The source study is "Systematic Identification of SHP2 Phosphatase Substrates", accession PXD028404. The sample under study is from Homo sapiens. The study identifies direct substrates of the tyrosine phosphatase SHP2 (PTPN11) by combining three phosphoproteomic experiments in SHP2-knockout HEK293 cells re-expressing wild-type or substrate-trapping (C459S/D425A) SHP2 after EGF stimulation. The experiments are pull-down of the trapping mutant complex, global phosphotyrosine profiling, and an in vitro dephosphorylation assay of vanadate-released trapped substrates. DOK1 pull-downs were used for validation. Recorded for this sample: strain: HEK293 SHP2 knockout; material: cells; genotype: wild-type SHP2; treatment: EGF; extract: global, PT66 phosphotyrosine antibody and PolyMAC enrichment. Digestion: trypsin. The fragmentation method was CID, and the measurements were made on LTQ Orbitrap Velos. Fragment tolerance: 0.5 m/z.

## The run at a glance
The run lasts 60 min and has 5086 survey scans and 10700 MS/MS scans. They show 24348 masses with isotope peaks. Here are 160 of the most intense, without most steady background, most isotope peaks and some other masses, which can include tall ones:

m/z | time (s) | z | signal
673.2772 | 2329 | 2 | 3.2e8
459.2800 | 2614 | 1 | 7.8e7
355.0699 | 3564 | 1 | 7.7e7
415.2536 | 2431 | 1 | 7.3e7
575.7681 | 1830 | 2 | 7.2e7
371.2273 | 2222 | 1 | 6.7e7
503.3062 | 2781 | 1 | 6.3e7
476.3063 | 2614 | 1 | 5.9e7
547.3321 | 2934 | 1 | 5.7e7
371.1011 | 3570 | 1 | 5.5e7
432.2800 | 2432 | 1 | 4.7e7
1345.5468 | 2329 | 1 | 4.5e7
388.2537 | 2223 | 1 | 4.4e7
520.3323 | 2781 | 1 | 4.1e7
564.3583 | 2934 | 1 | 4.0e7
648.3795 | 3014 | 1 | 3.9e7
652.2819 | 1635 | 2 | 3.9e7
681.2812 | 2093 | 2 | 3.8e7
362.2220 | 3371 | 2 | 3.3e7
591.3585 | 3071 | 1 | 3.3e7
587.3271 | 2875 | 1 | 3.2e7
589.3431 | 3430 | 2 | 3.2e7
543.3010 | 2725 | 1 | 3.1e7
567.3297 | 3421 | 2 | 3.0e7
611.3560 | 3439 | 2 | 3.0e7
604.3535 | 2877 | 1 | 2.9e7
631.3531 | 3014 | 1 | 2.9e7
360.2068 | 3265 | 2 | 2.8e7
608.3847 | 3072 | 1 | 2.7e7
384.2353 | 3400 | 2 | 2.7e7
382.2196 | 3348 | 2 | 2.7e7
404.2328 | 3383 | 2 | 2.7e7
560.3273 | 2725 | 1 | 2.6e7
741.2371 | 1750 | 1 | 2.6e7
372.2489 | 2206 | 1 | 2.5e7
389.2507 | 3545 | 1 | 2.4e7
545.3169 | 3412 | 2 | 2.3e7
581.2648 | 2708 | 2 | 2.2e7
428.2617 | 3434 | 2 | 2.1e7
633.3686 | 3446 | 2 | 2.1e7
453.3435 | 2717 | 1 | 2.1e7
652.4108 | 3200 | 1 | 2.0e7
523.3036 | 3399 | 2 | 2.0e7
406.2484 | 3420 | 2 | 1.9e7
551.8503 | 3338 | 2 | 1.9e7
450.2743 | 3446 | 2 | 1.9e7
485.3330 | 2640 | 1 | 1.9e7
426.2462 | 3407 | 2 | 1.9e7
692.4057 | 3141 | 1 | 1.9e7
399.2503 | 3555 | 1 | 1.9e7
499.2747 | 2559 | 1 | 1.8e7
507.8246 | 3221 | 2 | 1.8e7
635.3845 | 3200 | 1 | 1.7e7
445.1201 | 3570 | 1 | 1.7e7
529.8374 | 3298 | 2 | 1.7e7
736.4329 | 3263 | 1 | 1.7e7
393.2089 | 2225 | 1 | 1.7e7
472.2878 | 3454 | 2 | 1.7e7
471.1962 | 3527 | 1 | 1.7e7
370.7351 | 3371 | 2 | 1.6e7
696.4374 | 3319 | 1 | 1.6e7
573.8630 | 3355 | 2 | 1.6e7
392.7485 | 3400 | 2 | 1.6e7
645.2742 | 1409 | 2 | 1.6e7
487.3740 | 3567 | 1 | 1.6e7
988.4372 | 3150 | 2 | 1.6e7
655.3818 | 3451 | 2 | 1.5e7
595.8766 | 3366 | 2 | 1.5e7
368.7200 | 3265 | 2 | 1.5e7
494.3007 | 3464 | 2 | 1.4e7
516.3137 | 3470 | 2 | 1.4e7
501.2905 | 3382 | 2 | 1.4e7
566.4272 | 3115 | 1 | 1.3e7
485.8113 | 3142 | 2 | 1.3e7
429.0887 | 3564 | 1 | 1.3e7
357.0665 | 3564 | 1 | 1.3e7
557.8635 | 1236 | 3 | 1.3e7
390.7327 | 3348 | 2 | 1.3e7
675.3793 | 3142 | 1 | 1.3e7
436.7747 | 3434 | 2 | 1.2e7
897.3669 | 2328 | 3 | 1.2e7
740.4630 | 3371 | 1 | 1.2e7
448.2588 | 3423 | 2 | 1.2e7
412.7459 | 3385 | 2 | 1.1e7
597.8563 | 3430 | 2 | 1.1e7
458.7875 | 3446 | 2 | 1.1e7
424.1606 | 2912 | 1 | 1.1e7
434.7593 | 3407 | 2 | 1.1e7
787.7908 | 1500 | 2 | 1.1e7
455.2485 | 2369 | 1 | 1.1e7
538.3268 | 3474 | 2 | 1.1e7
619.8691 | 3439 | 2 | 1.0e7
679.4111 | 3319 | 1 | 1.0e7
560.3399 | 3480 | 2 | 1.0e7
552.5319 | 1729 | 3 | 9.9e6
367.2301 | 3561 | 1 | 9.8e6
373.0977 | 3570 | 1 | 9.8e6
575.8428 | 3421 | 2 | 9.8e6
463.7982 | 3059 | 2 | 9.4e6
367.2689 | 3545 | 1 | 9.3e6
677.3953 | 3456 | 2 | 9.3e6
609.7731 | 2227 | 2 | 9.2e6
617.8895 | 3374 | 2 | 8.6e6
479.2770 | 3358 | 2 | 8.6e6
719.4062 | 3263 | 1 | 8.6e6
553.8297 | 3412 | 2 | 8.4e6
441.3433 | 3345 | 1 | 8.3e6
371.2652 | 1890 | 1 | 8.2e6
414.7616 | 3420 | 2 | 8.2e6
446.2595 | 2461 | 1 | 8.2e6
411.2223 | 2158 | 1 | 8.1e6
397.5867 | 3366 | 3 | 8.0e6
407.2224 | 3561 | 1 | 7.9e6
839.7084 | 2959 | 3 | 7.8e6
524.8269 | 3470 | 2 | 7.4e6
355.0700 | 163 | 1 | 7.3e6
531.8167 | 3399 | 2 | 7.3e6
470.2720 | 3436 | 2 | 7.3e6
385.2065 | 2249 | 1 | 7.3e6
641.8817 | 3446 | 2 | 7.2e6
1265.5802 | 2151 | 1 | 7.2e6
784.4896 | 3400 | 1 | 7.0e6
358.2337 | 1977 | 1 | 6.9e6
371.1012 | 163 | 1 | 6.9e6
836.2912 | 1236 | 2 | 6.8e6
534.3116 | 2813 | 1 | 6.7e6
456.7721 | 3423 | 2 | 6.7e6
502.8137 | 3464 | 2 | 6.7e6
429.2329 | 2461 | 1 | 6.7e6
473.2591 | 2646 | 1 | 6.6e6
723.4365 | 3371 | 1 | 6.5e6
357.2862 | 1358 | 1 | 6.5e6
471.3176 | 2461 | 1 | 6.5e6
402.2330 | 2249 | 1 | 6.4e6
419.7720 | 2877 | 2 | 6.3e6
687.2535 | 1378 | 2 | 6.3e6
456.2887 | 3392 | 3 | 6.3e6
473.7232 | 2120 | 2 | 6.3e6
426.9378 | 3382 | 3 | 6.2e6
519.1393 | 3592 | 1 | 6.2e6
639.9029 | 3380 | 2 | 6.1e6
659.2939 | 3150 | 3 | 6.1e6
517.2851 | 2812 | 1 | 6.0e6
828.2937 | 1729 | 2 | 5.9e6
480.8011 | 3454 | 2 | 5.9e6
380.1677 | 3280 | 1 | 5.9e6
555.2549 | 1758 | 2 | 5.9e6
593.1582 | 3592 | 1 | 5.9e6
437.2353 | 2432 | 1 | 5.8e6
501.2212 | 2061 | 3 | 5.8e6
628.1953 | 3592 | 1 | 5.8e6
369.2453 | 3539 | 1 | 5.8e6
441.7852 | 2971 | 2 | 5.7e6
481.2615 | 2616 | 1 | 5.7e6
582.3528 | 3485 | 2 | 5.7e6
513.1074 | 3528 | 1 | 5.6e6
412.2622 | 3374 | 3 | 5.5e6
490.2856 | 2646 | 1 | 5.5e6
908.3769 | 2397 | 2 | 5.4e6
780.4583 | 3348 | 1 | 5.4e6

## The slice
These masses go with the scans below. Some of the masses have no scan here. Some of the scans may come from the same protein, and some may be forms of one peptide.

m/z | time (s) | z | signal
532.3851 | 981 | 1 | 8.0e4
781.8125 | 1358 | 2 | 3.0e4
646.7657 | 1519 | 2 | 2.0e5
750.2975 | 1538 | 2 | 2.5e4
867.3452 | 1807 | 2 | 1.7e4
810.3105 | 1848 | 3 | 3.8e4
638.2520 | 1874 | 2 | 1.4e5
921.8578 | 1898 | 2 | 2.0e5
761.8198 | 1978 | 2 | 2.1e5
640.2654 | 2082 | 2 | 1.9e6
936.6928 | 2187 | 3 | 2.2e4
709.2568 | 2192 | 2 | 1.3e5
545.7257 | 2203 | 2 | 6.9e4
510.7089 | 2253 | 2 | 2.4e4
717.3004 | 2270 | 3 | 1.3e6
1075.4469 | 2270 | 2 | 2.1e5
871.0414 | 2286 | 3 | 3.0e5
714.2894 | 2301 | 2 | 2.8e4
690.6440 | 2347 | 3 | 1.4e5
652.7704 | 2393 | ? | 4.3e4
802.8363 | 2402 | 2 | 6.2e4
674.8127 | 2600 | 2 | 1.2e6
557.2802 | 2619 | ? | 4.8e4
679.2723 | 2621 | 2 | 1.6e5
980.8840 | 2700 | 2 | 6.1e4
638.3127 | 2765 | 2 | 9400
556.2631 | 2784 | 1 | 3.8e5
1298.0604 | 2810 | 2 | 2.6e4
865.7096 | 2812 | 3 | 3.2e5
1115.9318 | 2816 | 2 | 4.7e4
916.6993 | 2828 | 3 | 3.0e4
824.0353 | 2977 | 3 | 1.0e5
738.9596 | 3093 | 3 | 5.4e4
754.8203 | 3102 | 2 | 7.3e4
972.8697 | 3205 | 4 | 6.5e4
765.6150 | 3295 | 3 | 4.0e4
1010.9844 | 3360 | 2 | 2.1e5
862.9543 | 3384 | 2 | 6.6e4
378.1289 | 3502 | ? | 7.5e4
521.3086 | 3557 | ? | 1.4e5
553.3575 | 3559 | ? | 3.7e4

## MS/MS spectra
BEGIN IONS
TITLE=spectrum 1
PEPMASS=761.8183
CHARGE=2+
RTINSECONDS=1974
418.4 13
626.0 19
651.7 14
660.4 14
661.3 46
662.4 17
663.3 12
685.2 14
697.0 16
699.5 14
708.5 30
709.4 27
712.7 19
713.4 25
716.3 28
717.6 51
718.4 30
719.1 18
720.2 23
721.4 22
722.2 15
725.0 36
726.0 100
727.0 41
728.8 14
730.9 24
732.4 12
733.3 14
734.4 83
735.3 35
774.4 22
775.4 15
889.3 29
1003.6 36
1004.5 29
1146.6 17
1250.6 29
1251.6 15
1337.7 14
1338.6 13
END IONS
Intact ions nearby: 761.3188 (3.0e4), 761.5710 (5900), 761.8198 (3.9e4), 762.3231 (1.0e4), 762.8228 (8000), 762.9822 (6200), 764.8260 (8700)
Peptide candidates:
- SPSSC[+58.0055]NDLY[+79.9663]ATVK: 90%
Fragment ions:
- 418.4: y4
- 661.3: y5
- 662.4: y5 M+1
- 774.4: y6
- 889.3: y7
- 1003.6: y8
- 1004.5: y8 M+1

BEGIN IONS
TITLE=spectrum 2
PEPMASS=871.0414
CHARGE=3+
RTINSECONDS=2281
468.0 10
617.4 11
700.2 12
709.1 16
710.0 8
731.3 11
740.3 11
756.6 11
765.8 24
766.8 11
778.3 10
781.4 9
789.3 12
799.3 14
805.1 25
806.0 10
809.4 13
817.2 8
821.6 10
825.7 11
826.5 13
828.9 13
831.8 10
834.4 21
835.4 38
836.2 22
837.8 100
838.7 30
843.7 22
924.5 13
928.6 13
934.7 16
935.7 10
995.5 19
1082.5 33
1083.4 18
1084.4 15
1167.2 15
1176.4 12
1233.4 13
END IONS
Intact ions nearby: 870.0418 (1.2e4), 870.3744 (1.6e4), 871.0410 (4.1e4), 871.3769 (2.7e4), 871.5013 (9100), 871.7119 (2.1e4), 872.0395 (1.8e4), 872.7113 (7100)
Peptide candidates:
- SREEDPTLTEEEISAM[+15.9949]Y[+79.9663]SSVNK: 70%
- SREEDPTLTEEEISAM[+15.9949]YS[+79.9663]SVNK: 10%
- SREEDPTLTEEEISAM[+15.9949]YSS[+79.9663]VNK: 10%
- another sequence or form: 10%
Positional isomers that this scan does not fully resolve.
Fragment ions for the first candidate:
- 617.4: b5
- 709.1: b12++
- 756.6: b13-H2O++
- 765.8: b13++
- 835.4: b15-H2O++
- 924.5: y7
- 928.6: b8
- 995.5: y8
- 1082.5: y9
- 1083.4: y9 M+1
- 1167.2: b20-H2O++
- 1233.4: b21++

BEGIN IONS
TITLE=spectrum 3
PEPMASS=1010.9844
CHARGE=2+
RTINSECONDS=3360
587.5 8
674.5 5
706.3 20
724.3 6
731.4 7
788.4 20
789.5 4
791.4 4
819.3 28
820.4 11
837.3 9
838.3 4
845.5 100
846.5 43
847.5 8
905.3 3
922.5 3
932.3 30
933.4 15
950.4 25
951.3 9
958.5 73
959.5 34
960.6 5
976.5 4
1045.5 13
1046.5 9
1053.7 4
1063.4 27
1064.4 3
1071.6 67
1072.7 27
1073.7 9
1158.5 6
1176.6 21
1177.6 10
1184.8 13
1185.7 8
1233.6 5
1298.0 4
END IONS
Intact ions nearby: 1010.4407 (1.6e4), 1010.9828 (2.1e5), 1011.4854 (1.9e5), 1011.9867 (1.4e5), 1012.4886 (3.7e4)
Peptide candidates:
- SY[+79.9663]DYDLIIIGGGSGGLAAAK: 55%
- SYDY[+79.9663]DLIIIGGGSGGLAAAK: 35%
Positional isomers that this scan does not fully resolve.
Fragment ions for the first candidate:
- 587.5: y7
- 674.5: y8
- 706.3: b5-H2O
- 724.3: b5
- 731.4: y9
- 788.4: y10
- 789.5: y10 M+1
- 819.3: b6-H2O
- 820.4: b6-H2O M+1
- 837.3: b6
- 838.3: b6 M+1
- 845.5: y11
- 846.5: y11 M+1
- 922.5: a7
- 932.3: b7-H2O
- 933.4: b7-H2O M+1
- 950.4: b7
- 951.3: b7 M+1
- 958.5: y12
- 959.5: y12 M+1
- 1045.5: b8-H2O
- 1046.5: b8-H2O M+1
- 1053.7: y13-H2O
- 1063.4: b8
- 1064.4: b8 M+1
- 1071.6: y13
- 1072.7: y13 M+1
- 1158.5: b9-H2O
- 1176.6: b9
- 1177.6: b9 M+1
- 1184.8: y14
- 1185.7: y14 M+1
- 1233.6: b10

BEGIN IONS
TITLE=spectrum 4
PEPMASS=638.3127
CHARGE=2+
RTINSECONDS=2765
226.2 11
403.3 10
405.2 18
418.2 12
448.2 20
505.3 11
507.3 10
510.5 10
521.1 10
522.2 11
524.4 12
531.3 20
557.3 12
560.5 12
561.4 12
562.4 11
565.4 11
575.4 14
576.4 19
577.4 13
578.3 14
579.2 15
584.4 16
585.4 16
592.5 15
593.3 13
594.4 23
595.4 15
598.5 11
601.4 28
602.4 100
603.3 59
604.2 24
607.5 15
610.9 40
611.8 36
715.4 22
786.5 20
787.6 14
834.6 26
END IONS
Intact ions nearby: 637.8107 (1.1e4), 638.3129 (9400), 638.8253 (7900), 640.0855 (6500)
Peptide candidates:
- SSSNLALALY[+79.9663]R with an M+1 precursor: 99%
Fragment ions:
- 418.2: y2
- 507.3: y8++
- 531.3: y3
- 560.5: b6
- 584.4: y4-H2O
- 585.4: y4-NH3 or y10-H2O++
- 594.4: y10++
- 602.4: y4
- 715.4: y5
- 786.5: y6

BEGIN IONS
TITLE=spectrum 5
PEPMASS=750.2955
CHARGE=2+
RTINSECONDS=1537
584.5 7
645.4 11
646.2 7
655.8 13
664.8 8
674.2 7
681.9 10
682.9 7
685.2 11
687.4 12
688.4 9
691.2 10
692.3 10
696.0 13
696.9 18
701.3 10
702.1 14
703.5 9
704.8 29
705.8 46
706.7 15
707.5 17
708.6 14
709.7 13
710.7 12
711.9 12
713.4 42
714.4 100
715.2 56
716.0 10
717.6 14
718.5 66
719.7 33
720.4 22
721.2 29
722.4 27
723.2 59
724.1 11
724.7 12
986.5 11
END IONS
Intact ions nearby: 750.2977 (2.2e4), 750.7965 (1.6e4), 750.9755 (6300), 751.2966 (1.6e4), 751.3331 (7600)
Peptide candidates:
- HNDM[+15.9949]PIY[+79.9663]EAADK: 90%
Fragment ions:
- 584.5: b9++
- 681.9: y11++
- 986.5: y8

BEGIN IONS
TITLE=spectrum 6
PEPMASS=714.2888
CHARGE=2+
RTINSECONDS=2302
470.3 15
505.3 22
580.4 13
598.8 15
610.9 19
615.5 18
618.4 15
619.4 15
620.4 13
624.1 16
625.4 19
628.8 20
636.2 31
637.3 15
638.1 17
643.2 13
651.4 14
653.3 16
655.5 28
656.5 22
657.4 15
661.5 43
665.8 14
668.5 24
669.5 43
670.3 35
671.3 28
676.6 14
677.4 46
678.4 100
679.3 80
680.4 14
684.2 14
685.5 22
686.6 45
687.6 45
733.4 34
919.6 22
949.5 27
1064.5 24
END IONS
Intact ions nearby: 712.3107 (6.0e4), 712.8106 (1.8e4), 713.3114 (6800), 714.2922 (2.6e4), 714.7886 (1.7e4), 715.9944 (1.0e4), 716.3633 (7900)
Peptide candidates:
- YSLDSEDLY[+79.9663]SR: 70%
- YSLDSEDLYS[+79.9663]R: 15%
- another sequence or form: 15%
Positional isomers that this scan does not fully resolve.
Fragment ions for the first candidate:
- 505.3: y3
- 618.4: y4
- 677.4: b6-H2O
- 733.4: y5
- 949.5: y7
- 1064.5: y8

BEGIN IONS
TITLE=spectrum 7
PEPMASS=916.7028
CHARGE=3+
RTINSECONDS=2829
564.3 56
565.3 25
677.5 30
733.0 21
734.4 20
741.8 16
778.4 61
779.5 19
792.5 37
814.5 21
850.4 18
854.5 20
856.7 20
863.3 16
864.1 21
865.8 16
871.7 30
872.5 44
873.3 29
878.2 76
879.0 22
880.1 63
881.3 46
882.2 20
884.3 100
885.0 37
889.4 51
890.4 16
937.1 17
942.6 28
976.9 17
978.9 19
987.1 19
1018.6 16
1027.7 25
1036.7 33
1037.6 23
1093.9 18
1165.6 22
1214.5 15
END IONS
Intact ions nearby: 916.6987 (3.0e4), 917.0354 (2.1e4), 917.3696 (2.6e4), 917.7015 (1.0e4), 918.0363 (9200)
Peptide candidates:
- SLLSHEFQDET[+79.9663]DTEEETLY[+79.9663]SSK: 35%
- S[+79.9663]LLSHEFQDETDTEEETLY[+79.9663]SSK: 25%
- SLLS[+79.9663]HEFQDETDTEEETLY[+79.9663]SSK: 20%
- another sequence or form: 20%
Positional isomers that this scan does not fully resolve.
Fragment ions for the first candidate:
- 564.3: y4
- 565.3: y4 M+1
- 677.5: y5
- 733.0: y12-H3PO4++ or b12-H2O++
- 741.8: b12++
- 778.4: y6
- 779.5: y6 M+1
- 792.5: b13++
- 814.5: b7
- 850.4: y20+++
- 872.5: b15-H3PO4++
- 884.3: precursor-H3PO4+++
- 937.1: b16-H3PO4++
- 942.6: b8
- 976.9: b16-H2O++
- 1018.6: y8-H2O
- 1027.7: b17-H2O++
- 1036.7: b17++ or y8
- 1165.6: y9 or b19-H3PO4++
- 1214.5: b19++

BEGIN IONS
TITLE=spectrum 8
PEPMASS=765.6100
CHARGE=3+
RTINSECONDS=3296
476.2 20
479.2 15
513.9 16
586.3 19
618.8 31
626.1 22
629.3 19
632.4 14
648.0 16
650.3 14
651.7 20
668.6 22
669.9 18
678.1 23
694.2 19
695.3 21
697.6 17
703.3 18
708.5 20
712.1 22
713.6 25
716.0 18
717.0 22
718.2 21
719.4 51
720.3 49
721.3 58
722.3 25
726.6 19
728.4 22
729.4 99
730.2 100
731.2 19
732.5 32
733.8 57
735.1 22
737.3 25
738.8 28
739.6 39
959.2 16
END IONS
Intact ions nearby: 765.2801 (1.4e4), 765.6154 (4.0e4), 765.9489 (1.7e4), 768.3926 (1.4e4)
Peptide candidates:
- DSSS[+79.9663]QENMVEDC[+58.0055]LY[+79.9663]ETVK: 25%
- DSS[+79.9663]SQENMVEDC[+58.0055]LY[+79.9663]ETVK: 25%
- DS[+79.9663]SSQENMVEDC[+58.0055]LY[+79.9663]ETVK: 25%
- DSSS[+79.9663]QENMVEDC[+58.0055]LYET[+79.9663]VK: 5%
- another sequence or form: 20%
Positional isomers that this scan does not fully resolve.
Fragment ions for the first candidate:
- 476.2: y4
- 651.7: b11++
- 719.4: y5
- 730.2: b7-H3PO4
- 731.2: b7-H3PO4 M+1
- 732.5: b12++
- 959.2: b8

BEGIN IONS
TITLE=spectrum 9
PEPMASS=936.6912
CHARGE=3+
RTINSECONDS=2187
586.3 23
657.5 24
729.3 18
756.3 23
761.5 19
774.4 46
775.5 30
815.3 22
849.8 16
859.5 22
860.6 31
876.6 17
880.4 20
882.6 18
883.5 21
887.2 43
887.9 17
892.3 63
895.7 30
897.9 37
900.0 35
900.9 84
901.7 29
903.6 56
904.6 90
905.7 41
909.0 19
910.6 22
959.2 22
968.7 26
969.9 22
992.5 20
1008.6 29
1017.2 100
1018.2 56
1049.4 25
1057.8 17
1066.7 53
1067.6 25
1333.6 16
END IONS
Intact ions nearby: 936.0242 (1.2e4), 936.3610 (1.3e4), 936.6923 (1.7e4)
Peptide candidates: no peptide assigned

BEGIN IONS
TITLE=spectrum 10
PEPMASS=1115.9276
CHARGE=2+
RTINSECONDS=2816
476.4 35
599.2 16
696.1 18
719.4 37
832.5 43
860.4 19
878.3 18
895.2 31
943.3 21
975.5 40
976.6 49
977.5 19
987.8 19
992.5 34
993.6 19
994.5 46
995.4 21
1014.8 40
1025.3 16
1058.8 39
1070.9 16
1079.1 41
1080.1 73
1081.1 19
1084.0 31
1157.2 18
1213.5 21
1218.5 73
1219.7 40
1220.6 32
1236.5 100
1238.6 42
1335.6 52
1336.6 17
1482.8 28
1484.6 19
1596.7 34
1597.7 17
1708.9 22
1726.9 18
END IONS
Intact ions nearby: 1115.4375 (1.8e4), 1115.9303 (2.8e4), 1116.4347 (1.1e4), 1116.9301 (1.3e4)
Peptide candidates:
- DSSSQENM[+15.9949]VEDC[+58.0055]LY[+79.9663]ETVK: 85%
- another sequence or form: 15%
Fragment ions:
- 476.4: y4
- 719.4: y5
- 832.5: y6
- 878.3: b8-NH3
- 975.5: y7-H2O
- 976.6: b9-H2O or y7-NH3
- 994.5: b9
- 995.4: b9 M+1
- 1058.8: y17++
- 1238.6: b11
- 1336.6: y10
- 1484.6: a13
- 1597.7: y12
- 1726.9: y13

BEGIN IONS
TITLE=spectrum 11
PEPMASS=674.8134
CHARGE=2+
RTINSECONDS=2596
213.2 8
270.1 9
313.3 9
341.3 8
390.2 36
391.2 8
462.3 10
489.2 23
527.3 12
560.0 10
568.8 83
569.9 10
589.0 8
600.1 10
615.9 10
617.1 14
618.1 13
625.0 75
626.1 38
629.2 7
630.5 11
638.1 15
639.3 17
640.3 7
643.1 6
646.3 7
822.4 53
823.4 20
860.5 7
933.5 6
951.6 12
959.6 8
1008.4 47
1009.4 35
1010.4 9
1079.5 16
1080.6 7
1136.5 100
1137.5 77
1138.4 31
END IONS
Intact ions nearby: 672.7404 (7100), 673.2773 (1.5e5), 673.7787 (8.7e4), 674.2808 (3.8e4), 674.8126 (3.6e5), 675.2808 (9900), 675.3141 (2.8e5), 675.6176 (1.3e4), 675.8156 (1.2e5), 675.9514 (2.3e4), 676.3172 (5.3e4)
Peptide candidates:
- VIGAGEFGEVY[+79.9663]K: 99%
Fragment ions:
- 213.2: b2
- 270.1: b3
- 313.3: a4
- 341.3: b4
- 390.2: y2
- 391.2: y2 M+1
- 489.2: y3
- 527.3: b6
- 568.8: y10++
- 646.3: a7
- 822.4: y6
- 823.4: y6 M+1
- 860.5: b9
- 933.5: y7-H2O
- 951.6: y7
- 959.6: b10
- 1008.4: y8
- 1009.4: y8 M+1
- 1079.5: y9
- 1080.6: y9 M+1
- 1136.5: y10
- 1137.5: y10 M+1

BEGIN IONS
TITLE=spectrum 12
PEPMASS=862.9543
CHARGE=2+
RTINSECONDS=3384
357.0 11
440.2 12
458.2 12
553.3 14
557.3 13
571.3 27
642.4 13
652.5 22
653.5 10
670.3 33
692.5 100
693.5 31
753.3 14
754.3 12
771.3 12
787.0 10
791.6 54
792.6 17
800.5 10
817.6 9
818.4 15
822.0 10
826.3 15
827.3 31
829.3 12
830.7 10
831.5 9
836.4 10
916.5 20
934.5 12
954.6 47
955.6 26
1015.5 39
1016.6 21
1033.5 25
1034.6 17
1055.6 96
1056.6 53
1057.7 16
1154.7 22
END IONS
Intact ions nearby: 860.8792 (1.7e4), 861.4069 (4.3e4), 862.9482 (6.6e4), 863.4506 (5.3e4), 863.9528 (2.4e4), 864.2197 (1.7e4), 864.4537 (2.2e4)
Peptide candidates:
- LY[+79.9663]TLVTYVPVTTFK: 99%
Fragment ions:
- 440.2: b3-H2O
- 458.2: b3
- 553.3: b4-H2O
- 571.3: b4
- 642.4: a5
- 652.5: b5-H2O
- 653.5: b5-H2O M+1
- 670.3: b5
- 692.5: y6
- 693.5: y6 M+1
- 771.3: b6
- 791.6: y7
- 792.6: y7 M+1
- 916.5: b7-H2O
- 934.5: b7
- 954.6: y8
- 955.6: y8 M+1
- 1015.5: b8-H2O
- 1016.6: b8-H2O M+1
- 1033.5: b8
- 1034.6: b8 M+1
- 1055.6: y9
- 1056.6: y9 M+1
- 1154.7: y10

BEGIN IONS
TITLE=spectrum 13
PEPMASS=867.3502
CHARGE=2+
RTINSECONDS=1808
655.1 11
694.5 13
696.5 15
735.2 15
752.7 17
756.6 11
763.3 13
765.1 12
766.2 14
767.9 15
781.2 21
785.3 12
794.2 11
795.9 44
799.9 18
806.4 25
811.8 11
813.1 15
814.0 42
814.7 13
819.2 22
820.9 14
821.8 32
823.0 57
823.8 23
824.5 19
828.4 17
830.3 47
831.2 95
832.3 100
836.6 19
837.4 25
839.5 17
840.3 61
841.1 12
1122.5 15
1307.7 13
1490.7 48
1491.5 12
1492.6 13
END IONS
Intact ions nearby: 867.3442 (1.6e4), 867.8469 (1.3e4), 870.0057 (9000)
Peptide candidates:
- SPGGAGGGASGDGGFY[+79.9663]DPK: 70%
- SPGGAGGGAS[+79.9663]GDGGFYDPK: 15%
- S[+79.9663]PGGAGGGASGDGGFYDPK: 5%
Positional isomers that this scan does not fully resolve.
Fragment ions for the first candidate:
- 756.6: b11
- 806.4: y6
- 1122.5: y10
- 1307.7: y13
- 1490.7: b17
- 1491.5: b17 M+1
- 1492.6: y16

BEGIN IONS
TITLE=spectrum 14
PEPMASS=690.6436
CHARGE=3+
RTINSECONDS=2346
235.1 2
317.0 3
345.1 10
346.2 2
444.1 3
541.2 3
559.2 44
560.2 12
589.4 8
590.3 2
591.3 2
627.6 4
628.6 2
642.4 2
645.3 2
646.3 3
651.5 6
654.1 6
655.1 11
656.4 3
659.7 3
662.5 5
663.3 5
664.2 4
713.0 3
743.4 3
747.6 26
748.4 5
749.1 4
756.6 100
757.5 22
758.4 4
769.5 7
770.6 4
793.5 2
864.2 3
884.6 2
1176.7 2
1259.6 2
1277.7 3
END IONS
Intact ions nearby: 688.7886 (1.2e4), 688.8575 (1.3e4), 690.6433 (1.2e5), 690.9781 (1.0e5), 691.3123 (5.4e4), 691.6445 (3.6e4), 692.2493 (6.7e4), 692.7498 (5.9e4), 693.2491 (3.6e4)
Peptide candidates:
- TY[+79.9663]VDPHTYEDPNQAVLK: 95%
Fragment ions:
- 317.0: a2
- 345.1: b2
- 444.1: b3
- 541.2: b4-H2O
- 559.2: b4
- 560.2: b4 M+1
- 642.4: b10-H2O++
- 656.4: b5
- 747.6: y13-H2O++ or b12-H2O++
- 756.6: y13++
- 769.5: y7
- 770.6: y7 M+1
- 884.6: y8
- 1176.7: y10
- 1259.6: y11-H2O
- 1277.7: y11

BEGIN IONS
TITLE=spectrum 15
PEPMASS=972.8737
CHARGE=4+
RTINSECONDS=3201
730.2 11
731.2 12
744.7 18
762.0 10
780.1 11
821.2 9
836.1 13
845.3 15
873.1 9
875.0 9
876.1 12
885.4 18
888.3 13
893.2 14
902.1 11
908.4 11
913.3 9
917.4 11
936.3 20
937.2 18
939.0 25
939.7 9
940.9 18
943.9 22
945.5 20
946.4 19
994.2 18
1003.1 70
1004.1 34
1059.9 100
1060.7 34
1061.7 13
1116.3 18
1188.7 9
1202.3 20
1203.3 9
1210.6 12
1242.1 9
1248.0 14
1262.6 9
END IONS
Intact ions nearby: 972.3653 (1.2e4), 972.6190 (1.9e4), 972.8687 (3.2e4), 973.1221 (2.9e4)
Peptide candidates: unassigned

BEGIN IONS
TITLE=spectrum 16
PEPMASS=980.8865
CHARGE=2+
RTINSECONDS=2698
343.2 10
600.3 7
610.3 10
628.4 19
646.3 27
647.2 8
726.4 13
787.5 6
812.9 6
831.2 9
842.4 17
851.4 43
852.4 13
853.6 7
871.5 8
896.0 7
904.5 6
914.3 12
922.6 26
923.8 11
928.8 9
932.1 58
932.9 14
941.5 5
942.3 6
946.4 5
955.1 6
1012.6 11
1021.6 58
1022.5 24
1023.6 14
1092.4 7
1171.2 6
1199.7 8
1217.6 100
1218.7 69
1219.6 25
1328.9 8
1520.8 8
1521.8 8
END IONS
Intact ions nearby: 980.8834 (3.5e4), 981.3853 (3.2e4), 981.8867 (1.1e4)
Peptide candidates:
- SDSAS[+79.9663]SEPVGIY[+79.9663]QGFEK: 35%
- SDS[+79.9663]ASSEPVGIY[+79.9663]QGFEK: 20%
- SDSASS[+79.9663]EPVGIY[+79.9663]QGFEK: 20%
- S[+79.9663]DSASSEPVGIY[+79.9663]QGFEK: 15%
Positional isomers that this scan does not fully resolve.
Fragment ions for the first candidate:
- 343.2: b4-H2O
- 600.3: y10-H2O++
- 646.3: b7-H3PO4
- 647.2: b7-H3PO4 M+1
- 726.4: b7-H2O
- 787.5: y14-H3PO4++
- 831.2: y15-H3PO4++
- 842.4: b9-H3PO4
- 851.4: y6
- 852.4: y6 M+1
- 932.1: precursor-H3PO4++
- 946.4: y7-H2O
- 1012.6: b11-H3PO4
- 1021.6: y8
- 1022.5: y8 M+1
- 1092.4: b11-H2O
- 1199.7: y10-H2O
- 1217.6: y10
- 1218.7: y10 M+1
- 1520.8: b14-H2O
- 1521.8: b14-H2O M+1

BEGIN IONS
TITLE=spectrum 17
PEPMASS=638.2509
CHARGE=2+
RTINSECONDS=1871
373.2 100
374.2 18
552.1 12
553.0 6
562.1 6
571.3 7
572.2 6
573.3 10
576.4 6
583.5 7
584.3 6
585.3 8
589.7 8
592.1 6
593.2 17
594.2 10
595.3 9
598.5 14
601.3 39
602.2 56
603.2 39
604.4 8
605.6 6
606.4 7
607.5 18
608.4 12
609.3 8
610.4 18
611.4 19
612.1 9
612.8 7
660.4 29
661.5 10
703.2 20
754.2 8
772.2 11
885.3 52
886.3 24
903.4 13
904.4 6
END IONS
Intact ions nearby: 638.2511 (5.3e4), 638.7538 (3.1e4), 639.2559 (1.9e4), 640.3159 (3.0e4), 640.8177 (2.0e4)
Peptide candidates:
- [-17.0265]-QM[+15.9949]NY[+79.9663]SSLPEK: 90%
Fragment ions:
- 373.2: b3 or y3
- 573.3: y5
- 660.4: y6
- 661.5: y6 M+1
- 703.2: b5
- 772.2: b6-H2O
- 885.3: b7-H2O
- 903.4: y7
- 904.4: y7 M+1

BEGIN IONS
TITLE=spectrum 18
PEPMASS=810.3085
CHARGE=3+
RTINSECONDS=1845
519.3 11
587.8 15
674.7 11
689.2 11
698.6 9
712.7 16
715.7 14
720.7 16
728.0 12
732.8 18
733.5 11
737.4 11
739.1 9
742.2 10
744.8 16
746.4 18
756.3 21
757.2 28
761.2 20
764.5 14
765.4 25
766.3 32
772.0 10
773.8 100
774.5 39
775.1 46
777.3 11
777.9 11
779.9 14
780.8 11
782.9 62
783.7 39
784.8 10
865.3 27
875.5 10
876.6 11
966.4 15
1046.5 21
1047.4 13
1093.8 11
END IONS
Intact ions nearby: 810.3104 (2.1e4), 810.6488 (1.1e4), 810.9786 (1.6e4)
Peptide candidates:
- IYY[+79.9663]SEETSSDQGNEDEEEPK: 40%
- IY[+79.9663]YSEETSSDQGNEDEEEPK: 40%
- IYYS[+79.9663]EETSSDQGNEDEEEPK: 10%
Positional isomers that this scan does not fully resolve.
Fragment ions for the first candidate:
- 587.8: y10++
- 746.4: y6
- 777.9: b13++
- 782.9: y14++
- 865.3: b6
- 875.5: y7
- 966.4: b7
- 1046.5: y9
- 1047.4: y9 M+1
- 1093.8: b18++

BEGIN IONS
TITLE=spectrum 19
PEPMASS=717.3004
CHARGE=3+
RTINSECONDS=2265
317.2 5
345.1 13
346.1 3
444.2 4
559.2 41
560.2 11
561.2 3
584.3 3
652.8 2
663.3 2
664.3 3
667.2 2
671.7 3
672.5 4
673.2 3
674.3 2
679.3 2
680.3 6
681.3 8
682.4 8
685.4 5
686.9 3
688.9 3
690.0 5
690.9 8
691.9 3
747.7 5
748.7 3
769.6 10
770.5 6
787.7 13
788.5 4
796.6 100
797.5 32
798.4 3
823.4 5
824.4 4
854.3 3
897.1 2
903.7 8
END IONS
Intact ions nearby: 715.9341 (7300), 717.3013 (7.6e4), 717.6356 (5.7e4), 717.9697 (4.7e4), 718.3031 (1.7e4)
Against scan 14, the neutral mass is about 79.97 Da heavier. Shared peaks include scan 14's b2, b3, b4 and y7. Moved by the same mass, divided by the ion's charge: scan 14's y13++ to 796.6.
Peptide candidates:
- TY[+79.9663]VDPHTY[+79.9663]EDPNQAVLK: 90%
- T[+79.9663]YVDPHTY[+79.9663]EDPNQAVLK: 10%
Positional isomers that this scan does not fully resolve.
Fragment ions for the first candidate:
- 317.2: a2
- 345.1: b2
- 444.2: b3
- 559.2: b4
- 560.2: b4 M+1
- 672.5: y6
- 679.3: y11++
- 769.6: y7
- 770.5: y7 M+1
- 787.7: b12-H2O++ or y13-H2O++
- 796.6: y13++
- 903.7: y15++

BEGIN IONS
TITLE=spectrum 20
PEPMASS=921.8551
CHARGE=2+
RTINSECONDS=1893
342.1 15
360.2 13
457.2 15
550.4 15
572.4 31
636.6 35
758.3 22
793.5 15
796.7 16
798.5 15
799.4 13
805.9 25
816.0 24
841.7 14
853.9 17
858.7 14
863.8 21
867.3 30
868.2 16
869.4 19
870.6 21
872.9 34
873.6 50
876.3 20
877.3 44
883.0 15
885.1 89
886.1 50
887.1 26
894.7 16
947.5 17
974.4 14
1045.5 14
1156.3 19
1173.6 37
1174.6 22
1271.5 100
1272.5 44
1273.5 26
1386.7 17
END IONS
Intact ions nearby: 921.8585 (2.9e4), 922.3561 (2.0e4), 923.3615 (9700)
Peptide candidates:
- VLEDDPEAT[+79.9663]Y[+79.9663]TTSGGK: 35%
- VLEDDPEATY[+79.9663]TTS[+79.9663]GGK: 25%
- VLEDDPEATY[+79.9663]TT[+79.9663]SGGK: 10%
- VLEDDPEATY[+79.9663]T[+79.9663]TSGGK: 10%
- another sequence or form: 20%
Positional isomers that this scan does not fully resolve.
Fragment ions for the first candidate:
- 342.1: b3
- 457.2: b4
- 550.4: y6
- 572.4: b5
- 636.6: y11++
- 793.5: y7
- 798.5: b7
- 816.0: y14++
- 869.4: b8
- 872.9: precursor-H3PO4++
- 876.3: y8-H3PO4
- 947.5: y9-H3PO4
- 974.4: y8
- 1045.5: y9
- 1173.6: y11-H3PO4
- 1271.5: y11
- 1272.5: y11 M+1
- 1386.7: y12

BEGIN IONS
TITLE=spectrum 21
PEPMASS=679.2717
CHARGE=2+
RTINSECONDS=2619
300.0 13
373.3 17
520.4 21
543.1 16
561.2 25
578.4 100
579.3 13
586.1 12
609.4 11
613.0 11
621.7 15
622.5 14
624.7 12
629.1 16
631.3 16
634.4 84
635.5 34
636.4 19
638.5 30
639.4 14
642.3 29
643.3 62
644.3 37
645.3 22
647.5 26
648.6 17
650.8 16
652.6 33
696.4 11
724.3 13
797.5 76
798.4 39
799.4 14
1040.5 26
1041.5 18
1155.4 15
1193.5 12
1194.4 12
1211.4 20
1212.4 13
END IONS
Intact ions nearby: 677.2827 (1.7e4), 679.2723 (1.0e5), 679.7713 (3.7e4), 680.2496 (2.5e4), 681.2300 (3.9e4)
Peptide candidates:
- DSDY[+79.9663]YNM[+15.9949]LLK: 99%
Fragment ions:
- 373.3: y3
- 520.4: y4
- 543.1: b4-H2O
- 561.2: b4
- 578.4: y8++
- 634.4: y5
- 635.5: y5 M+1
- 724.3: b5
- 797.5: y6
- 798.4: y6 M+1
- 1040.5: y7
- 1041.5: y7 M+1
- 1155.4: y8
- 1193.5: b9-H2O
- 1194.4: b9-NH3
- 1211.4: b9
- 1212.4: b9 M+1

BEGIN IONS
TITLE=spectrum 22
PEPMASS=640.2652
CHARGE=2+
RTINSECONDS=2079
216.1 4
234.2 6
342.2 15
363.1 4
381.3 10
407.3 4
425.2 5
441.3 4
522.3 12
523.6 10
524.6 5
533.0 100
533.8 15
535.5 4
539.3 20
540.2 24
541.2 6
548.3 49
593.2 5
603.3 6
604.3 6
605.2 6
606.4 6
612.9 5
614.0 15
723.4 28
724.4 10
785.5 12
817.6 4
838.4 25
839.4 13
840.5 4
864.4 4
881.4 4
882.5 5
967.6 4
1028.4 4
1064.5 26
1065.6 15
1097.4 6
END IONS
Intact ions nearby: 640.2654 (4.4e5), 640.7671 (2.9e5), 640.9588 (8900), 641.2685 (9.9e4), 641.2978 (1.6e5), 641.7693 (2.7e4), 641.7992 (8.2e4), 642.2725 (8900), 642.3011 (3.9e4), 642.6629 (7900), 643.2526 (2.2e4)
Peptide candidates:
- QSPEDVY[+79.9663]FSK: 99%
Fragment ions:
- 234.2: y2
- 381.3: y3
- 425.2: b4-NH3
- 533.0: y8++
- 539.3: b5-H2O
- 540.2: b5-NH3
- 541.2: b5-NH3 M+1
- 723.4: y5
- 724.4: y5 M+1
- 838.4: y6
- 839.4: y6 M+1
- 881.4: b7-H2O
- 882.5: b7-NH3
- 967.6: y7
- 1028.4: b8-H2O
- 1064.5: y8
- 1065.6: y8 M+1

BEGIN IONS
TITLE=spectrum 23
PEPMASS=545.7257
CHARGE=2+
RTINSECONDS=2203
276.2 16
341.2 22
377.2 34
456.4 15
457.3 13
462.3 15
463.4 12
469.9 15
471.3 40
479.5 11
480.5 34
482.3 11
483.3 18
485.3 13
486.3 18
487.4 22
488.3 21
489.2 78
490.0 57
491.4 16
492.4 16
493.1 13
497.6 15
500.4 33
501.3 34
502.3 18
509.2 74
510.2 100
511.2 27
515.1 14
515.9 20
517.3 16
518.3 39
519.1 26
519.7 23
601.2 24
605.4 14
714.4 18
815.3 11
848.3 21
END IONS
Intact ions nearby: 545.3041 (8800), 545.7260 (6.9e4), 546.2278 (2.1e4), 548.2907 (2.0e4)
Peptide candidates:
- [+42.0106]-AEY[+79.9663]DLTTR: 99%
Fragment ions:
- 276.2: y2
- 377.2: y3
- 486.3: b3
- 489.2: y7++
- 601.2: b4
- 605.4: y5
- 714.4: b5
- 815.3: b6
- 848.3: y6

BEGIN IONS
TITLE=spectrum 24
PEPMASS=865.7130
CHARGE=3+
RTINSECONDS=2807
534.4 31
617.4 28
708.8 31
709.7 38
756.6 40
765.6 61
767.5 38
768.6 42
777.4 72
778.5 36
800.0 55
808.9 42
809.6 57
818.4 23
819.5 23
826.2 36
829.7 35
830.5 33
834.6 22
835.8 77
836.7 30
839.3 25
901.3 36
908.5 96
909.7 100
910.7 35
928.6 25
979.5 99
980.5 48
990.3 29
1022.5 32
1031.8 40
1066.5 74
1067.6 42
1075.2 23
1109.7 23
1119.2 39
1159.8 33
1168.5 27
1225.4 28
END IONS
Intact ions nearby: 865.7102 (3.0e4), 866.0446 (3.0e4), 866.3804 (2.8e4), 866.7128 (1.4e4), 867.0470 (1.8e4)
Peptide candidates:
- SREEDPTLTEEEISAMY[+79.9663]SSVNK: 98%
Fragment ions:
- 534.4: y5
- 617.4: b5
- 708.8: b12++
- 765.6: b13++
- 777.4: y6
- 778.5: y6 M+1
- 808.9: b14++
- 834.6: y14++
- 908.5: y7
- 928.6: b8
- 979.5: y8
- 980.5: y8 M+1
- 990.3: y17++
- 1031.8: b17++
- 1066.5: y9
- 1067.6: y9 M+1
- 1075.2: b18++
- 1109.7: b19-H2O++
- 1168.5: b20++
- 1225.4: b21++

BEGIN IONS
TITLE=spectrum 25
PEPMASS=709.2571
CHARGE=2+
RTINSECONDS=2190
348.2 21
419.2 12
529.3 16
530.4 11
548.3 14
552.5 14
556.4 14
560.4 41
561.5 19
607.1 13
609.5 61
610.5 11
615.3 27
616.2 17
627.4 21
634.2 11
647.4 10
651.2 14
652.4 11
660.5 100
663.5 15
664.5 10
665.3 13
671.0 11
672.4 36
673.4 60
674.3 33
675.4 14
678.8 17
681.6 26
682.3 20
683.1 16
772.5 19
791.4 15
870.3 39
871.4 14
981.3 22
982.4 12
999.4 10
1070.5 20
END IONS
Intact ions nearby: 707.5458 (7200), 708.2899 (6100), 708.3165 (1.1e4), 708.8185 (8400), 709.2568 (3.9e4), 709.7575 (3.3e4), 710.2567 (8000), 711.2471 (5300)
Peptide candidates:
- AEFAEY[+79.9663]AS[+79.9663]VDR: 99%
Fragment ions:
- 348.2: b3
- 419.2: b4
- 529.3: y5-H3PO4
- 548.3: b5
- 556.4: y4
- 560.4: y9-H3PO4++
- 609.5: y9++
- 627.4: y5
- 660.5: precursor-H3PO4++
- 772.5: y6-H3PO4
- 791.4: b6
- 870.3: y6
- 871.4: y6 M+1
- 999.4: y7
- 1070.5: y8

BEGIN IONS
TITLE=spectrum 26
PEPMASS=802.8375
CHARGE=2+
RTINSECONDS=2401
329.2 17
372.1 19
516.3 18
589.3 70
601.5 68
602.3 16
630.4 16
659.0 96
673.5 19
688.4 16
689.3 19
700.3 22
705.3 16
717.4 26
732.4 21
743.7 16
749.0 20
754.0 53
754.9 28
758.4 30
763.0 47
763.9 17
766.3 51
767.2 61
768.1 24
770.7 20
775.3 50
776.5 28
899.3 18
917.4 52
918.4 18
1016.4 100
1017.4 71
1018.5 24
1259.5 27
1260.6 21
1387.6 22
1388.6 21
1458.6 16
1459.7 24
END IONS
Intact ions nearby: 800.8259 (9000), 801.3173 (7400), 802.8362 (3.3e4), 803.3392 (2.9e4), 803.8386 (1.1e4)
Peptide candidates:
- [+42.0106]-MDDREDLVY[+79.9663]QAK: 99%
Fragment ions:
- 329.2: y3-NH3
- 589.3: y4
- 601.5: y9++
- 630.4: b9++
- 659.0: y10++
- 688.4: y5
- 689.3: b5
- 899.3: b7-H2O
- 917.4: b7
- 918.4: b7 M+1
- 1016.4: b8
- 1017.4: b8 M+1
- 1259.5: b9
- 1260.6: b9 M+1
- 1387.6: b10
- 1388.6: b10 M+1
- 1458.6: b11

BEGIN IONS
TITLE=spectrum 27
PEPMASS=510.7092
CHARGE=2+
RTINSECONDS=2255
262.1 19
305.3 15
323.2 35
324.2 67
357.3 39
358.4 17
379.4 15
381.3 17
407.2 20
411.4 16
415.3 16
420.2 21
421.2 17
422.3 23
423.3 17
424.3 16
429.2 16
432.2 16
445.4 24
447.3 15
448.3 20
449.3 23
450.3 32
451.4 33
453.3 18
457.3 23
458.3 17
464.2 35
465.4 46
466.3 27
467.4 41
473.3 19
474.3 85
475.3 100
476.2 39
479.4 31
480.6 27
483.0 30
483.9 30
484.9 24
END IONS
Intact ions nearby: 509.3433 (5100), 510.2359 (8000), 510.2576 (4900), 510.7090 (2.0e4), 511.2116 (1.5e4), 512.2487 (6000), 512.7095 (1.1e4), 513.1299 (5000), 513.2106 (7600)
Peptide candidates: unassigned

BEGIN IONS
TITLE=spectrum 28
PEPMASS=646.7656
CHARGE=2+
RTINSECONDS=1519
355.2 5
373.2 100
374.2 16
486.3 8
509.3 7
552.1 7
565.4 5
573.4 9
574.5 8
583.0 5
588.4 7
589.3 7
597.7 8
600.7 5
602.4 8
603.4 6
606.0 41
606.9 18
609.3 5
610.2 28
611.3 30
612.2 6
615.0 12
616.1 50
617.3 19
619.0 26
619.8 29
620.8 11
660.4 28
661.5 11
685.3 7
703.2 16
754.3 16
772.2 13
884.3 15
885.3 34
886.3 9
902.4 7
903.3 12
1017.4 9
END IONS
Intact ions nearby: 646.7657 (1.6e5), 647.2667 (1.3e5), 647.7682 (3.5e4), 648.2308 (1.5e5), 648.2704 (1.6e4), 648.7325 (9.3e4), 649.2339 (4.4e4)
Relative to scan 17, the neutral mass is about 17.03 Da heavier. Shared peaks include that scan's y5, y6 and y7.
Peptide candidates:
- QM[+15.9949]NY[+79.9663]SSLPEK: 99%
Fragment ions:
- 355.2: y3-H2O
- 373.2: y3
- 374.2: y3 M+1
- 486.3: y4
- 509.3: y8++
- 573.4: y5
- 583.0: y9++
- 616.1: b4-NH3
- 617.3: b4-NH3 M+1
- 660.4: y6
- 661.5: y6 M+1
- 703.2: b5-NH3
- 902.4: b7-H2O
- 903.3: y7
- 1017.4: y8

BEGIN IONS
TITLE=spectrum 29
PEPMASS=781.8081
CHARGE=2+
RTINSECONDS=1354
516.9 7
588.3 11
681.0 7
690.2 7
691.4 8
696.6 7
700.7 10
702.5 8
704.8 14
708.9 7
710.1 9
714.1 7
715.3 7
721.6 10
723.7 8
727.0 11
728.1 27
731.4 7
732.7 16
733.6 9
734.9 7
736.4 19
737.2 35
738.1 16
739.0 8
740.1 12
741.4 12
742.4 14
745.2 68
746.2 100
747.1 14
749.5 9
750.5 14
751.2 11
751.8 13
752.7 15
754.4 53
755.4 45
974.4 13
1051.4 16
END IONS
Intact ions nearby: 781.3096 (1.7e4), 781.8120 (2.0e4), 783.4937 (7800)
Peptide candidates:
- MQNHGYENPTY[+79.9663]K with an M+1 precursor: 35%
- MQNHGYENPT[+79.9663]YK with an M+1 precursor: 20%
- another sequence or form: 45%
Positional isomers that this scan does not fully resolve.
Fragment ions for the first candidate:
- 588.3: y4
- 702.5: y5
- 731.4: b6
- 974.4: b8
- 1051.4: y8

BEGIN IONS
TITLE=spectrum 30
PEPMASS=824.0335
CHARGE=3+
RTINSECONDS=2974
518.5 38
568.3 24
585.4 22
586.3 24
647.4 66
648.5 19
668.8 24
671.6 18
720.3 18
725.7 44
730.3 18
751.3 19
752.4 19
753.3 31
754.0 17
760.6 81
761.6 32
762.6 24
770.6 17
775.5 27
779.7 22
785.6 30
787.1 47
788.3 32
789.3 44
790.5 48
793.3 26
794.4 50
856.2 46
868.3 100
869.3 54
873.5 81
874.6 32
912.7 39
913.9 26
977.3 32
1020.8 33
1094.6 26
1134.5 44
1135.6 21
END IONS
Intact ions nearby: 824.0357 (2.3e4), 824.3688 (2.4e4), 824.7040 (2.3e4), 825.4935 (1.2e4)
Peptide candidates:
- SHY[+79.9663]ADVDPENQNFLLESNLGK: 80%
- S[+79.9663]HYADVDPENQNFLLESNLGK: 5%
Positional isomers that this scan does not fully resolve.
Fragment ions for the first candidate:
- 518.5: y5
- 647.4: y6
- 648.5: y6 M+1
- 668.8: b11++
- 725.7: b12++
- 753.3: b6
- 760.6: y7
- 761.6: y7 M+1
- 856.2: b14++
- 868.3: b7
- 869.3: b7 M+1
- 873.5: y8
- 874.6: y8 M+1
- 912.7: b15++
- 977.3: b16++
- 1020.8: y9 or b17++
- 1094.6: b9

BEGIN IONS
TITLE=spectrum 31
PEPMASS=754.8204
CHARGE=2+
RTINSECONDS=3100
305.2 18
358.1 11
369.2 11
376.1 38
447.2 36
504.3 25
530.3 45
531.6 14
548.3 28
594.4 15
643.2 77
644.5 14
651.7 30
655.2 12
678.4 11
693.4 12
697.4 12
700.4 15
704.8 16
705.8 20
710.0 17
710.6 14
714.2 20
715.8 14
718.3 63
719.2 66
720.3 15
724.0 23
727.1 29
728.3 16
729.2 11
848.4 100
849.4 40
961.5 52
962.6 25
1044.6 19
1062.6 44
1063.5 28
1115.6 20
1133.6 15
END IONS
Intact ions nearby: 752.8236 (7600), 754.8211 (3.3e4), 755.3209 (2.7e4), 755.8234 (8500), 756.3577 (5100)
Peptide candidates:
- [+42.0106]-M[+15.9949]DAATLTY[+79.9663]DTLR: 85%
- [+42.0106]-M[+15.9949]DAATLT[+79.9663]YDTLR: 10%
Positional isomers that this scan does not fully resolve.
Fragment ions for the first candidate:
- 305.2: b2
- 358.1: b3-H2O
- 376.1: b3
- 447.2: b4
- 504.3: y4
- 530.3: b5-H2O
- 548.3: b5
- 643.2: b6-H2O
- 848.4: y6
- 849.4: y6 M+1
- 961.5: y7
- 962.6: y7 M+1
- 1062.6: y8
- 1063.5: y8 M+1
- 1115.6: y9-H2O
- 1133.6: y9

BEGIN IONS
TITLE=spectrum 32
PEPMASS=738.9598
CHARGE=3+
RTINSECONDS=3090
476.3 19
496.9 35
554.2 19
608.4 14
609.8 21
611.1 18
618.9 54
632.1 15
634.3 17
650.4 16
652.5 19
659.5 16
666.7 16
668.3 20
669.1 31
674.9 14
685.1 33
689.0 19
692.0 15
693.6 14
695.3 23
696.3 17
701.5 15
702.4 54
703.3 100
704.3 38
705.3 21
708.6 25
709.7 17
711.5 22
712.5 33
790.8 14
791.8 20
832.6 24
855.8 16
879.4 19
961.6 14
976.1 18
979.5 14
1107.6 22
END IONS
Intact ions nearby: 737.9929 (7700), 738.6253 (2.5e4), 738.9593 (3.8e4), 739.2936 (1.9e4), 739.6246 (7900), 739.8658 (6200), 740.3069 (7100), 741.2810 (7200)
Peptide candidates:
- DSSSQENMVEDC[+58.0055]LY[+79.9663]ETVK: 80%
- DSSSQENMVEDC[+58.0055]LYET[+79.9663]VK: 10%
Positional isomers that this scan does not fully resolve.
Fragment ions for the first candidate:
- 476.3: y4
- 554.2: b10++
- 634.3: b6
- 669.1: y10++
- 702.4: y5-NH3
- 791.8: y12++
- 832.6: y6
- 855.8: y13++
- 879.4: b8
- 1107.6: b10

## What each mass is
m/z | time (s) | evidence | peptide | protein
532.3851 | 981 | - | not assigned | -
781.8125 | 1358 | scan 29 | MQNHGYENPTY[+79.9663]K with an M+1 precursor (only a guess) | APLP2, if the peptide is right
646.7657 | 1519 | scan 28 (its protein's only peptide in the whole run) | QM[+15.9949]NY[+79.9663]SSLPEK | RAP2C (rests on one peptide)
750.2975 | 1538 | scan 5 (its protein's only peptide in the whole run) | HNDM[+15.9949]PIY[+79.9663]EAADK | UBR4 (rests on one peptide)
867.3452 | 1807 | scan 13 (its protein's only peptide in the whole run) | SPGGAGGGASGDGGFY[+79.9663]DPK (site uncertain) | NECTIN2 (rests on one peptide)
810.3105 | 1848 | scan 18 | IYY[+79.9663]SEETSSDQGNEDEEEPK (site uncertain) | PLCG1
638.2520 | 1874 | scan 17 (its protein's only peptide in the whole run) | [-17.0265]-QM[+15.9949]NY[+79.9663]SSLPEK | RAP2C (rests on one peptide)
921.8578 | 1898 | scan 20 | VLEDDPEAT[+79.9663]Y[+79.9663]TTSGGK (only a guess) | EPHA2, if the peptide is right
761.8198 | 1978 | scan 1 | SPSSC[+58.0055]NDLY[+79.9663]ATVK | PAG1
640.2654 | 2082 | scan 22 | QSPEDVY[+79.9663]FSK | EPHA2
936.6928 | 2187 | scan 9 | not assigned | -
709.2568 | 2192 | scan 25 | AEFAEY[+79.9663]AS[+79.9663]VDR | PAG1
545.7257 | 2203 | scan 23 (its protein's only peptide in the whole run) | [+42.0106]-AEY[+79.9663]DLTTR | EIF3E (rests on one peptide)
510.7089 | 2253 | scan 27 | not assigned | -
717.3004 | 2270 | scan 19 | TY[+79.9663]VDPHTY[+79.9663]EDPNQAVLK (site uncertain) | EPHA2
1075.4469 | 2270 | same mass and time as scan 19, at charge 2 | TY[+79.9663]VDPHTY[+79.9663]EDPNQAVLK (site uncertain) | EPHA2
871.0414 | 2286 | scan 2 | SREEDPTLTEEEISAM[+15.9949]Y[+79.9663]SSVNK (site uncertain) | PAG1
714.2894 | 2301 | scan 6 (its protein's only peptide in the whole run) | YSLDSEDLY[+79.9663]SR (site uncertain) | SHANK2 (rests on one peptide)
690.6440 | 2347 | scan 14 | TY[+79.9663]VDPHTYEDPNQAVLK | EPHA2
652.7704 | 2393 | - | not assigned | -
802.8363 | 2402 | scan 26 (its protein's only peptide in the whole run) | [+42.0106]-MDDREDLVY[+79.9663]QAK | YWHAE (rests on one peptide)
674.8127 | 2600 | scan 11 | VIGAGEFGEVY[+79.9663]K | EPHA2 (or a close relative)
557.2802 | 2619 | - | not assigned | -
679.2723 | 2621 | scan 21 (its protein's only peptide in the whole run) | DSDY[+79.9663]YNM[+15.9949]LLK | AP2B1 (rests on one peptide)
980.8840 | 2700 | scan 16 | SDSAS[+79.9663]SEPVGIY[+79.9663]QGFEK (site uncertain) | PRKCD
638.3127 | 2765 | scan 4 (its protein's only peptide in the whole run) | SSSNLALALY[+79.9663]R with an M+1 precursor | CPD (rests on one peptide)
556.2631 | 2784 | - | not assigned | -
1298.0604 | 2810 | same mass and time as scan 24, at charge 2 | SREEDPTLTEEEISAMY[+79.9663]SSVNK | PAG1
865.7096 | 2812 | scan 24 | SREEDPTLTEEEISAMY[+79.9663]SSVNK | PAG1
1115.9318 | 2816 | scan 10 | DSSSQENM[+15.9949]VEDC[+58.0055]LY[+79.9663]ETVK | PAG1
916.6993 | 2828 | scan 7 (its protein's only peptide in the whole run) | SLLSHEFQDET[+79.9663]DTEEETLY[+79.9663]SSK (site uncertain) | CPD (rests on one peptide)
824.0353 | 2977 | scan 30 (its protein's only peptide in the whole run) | SHY[+79.9663]ADVDPENQNFLLESNLGK (site uncertain) | SLC38A2 (rests on one peptide)
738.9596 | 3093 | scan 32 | DSSSQENMVEDC[+58.0055]LY[+79.9663]ETVK (site uncertain) | PAG1
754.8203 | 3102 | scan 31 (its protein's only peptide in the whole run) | [+42.0106]-M[+15.9949]DAATLTY[+79.9663]DTLR (site uncertain) | ATG4B (rests on one peptide)
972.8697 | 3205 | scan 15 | not assigned | -
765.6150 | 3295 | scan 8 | DSSS[+79.9663]QENMVEDC[+58.0055]LY[+79.9663]ETVK (only a guess) | PAG1, if the peptide is right
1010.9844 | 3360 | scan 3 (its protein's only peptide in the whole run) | SY[+79.9663]DYDLIIIGGGSGGLAAAK (site uncertain) | TXNRD1 (rests on one peptide)
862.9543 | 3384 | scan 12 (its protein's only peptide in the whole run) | LY[+79.9663]TLVTYVPVTTFK | RPL31 (rests on one peptide)
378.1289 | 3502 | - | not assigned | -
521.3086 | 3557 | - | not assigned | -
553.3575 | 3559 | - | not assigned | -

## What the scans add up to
- Scans 1, 2, 10, 24, 25 and 32: 4 peptides of Phosphoprotein associated with glycosphingolipid-enriched microdomains 1 (PAG1, Q9NWQ8). These scans cover residues 168-185, 222-232, 301-322 and 351-363 of its 432 residues. Scan 8 may belong here too.
- Scans 4 and 7: 2 peptides of Carboxypeptidase D (CPD, O75976). These scans cover residues 922-932 and 1358-1379 of its 1380 residues.
- Scans 11, 14, 19 and 22: 3 peptides of Ephrin type-A receptor 2 (EPHA2, P29317). These scans cover residues 569-578, 587-603 and 618-629 of its 976 residues. 1 of the peptides could also come from a close relative. Scan 20 may belong here too.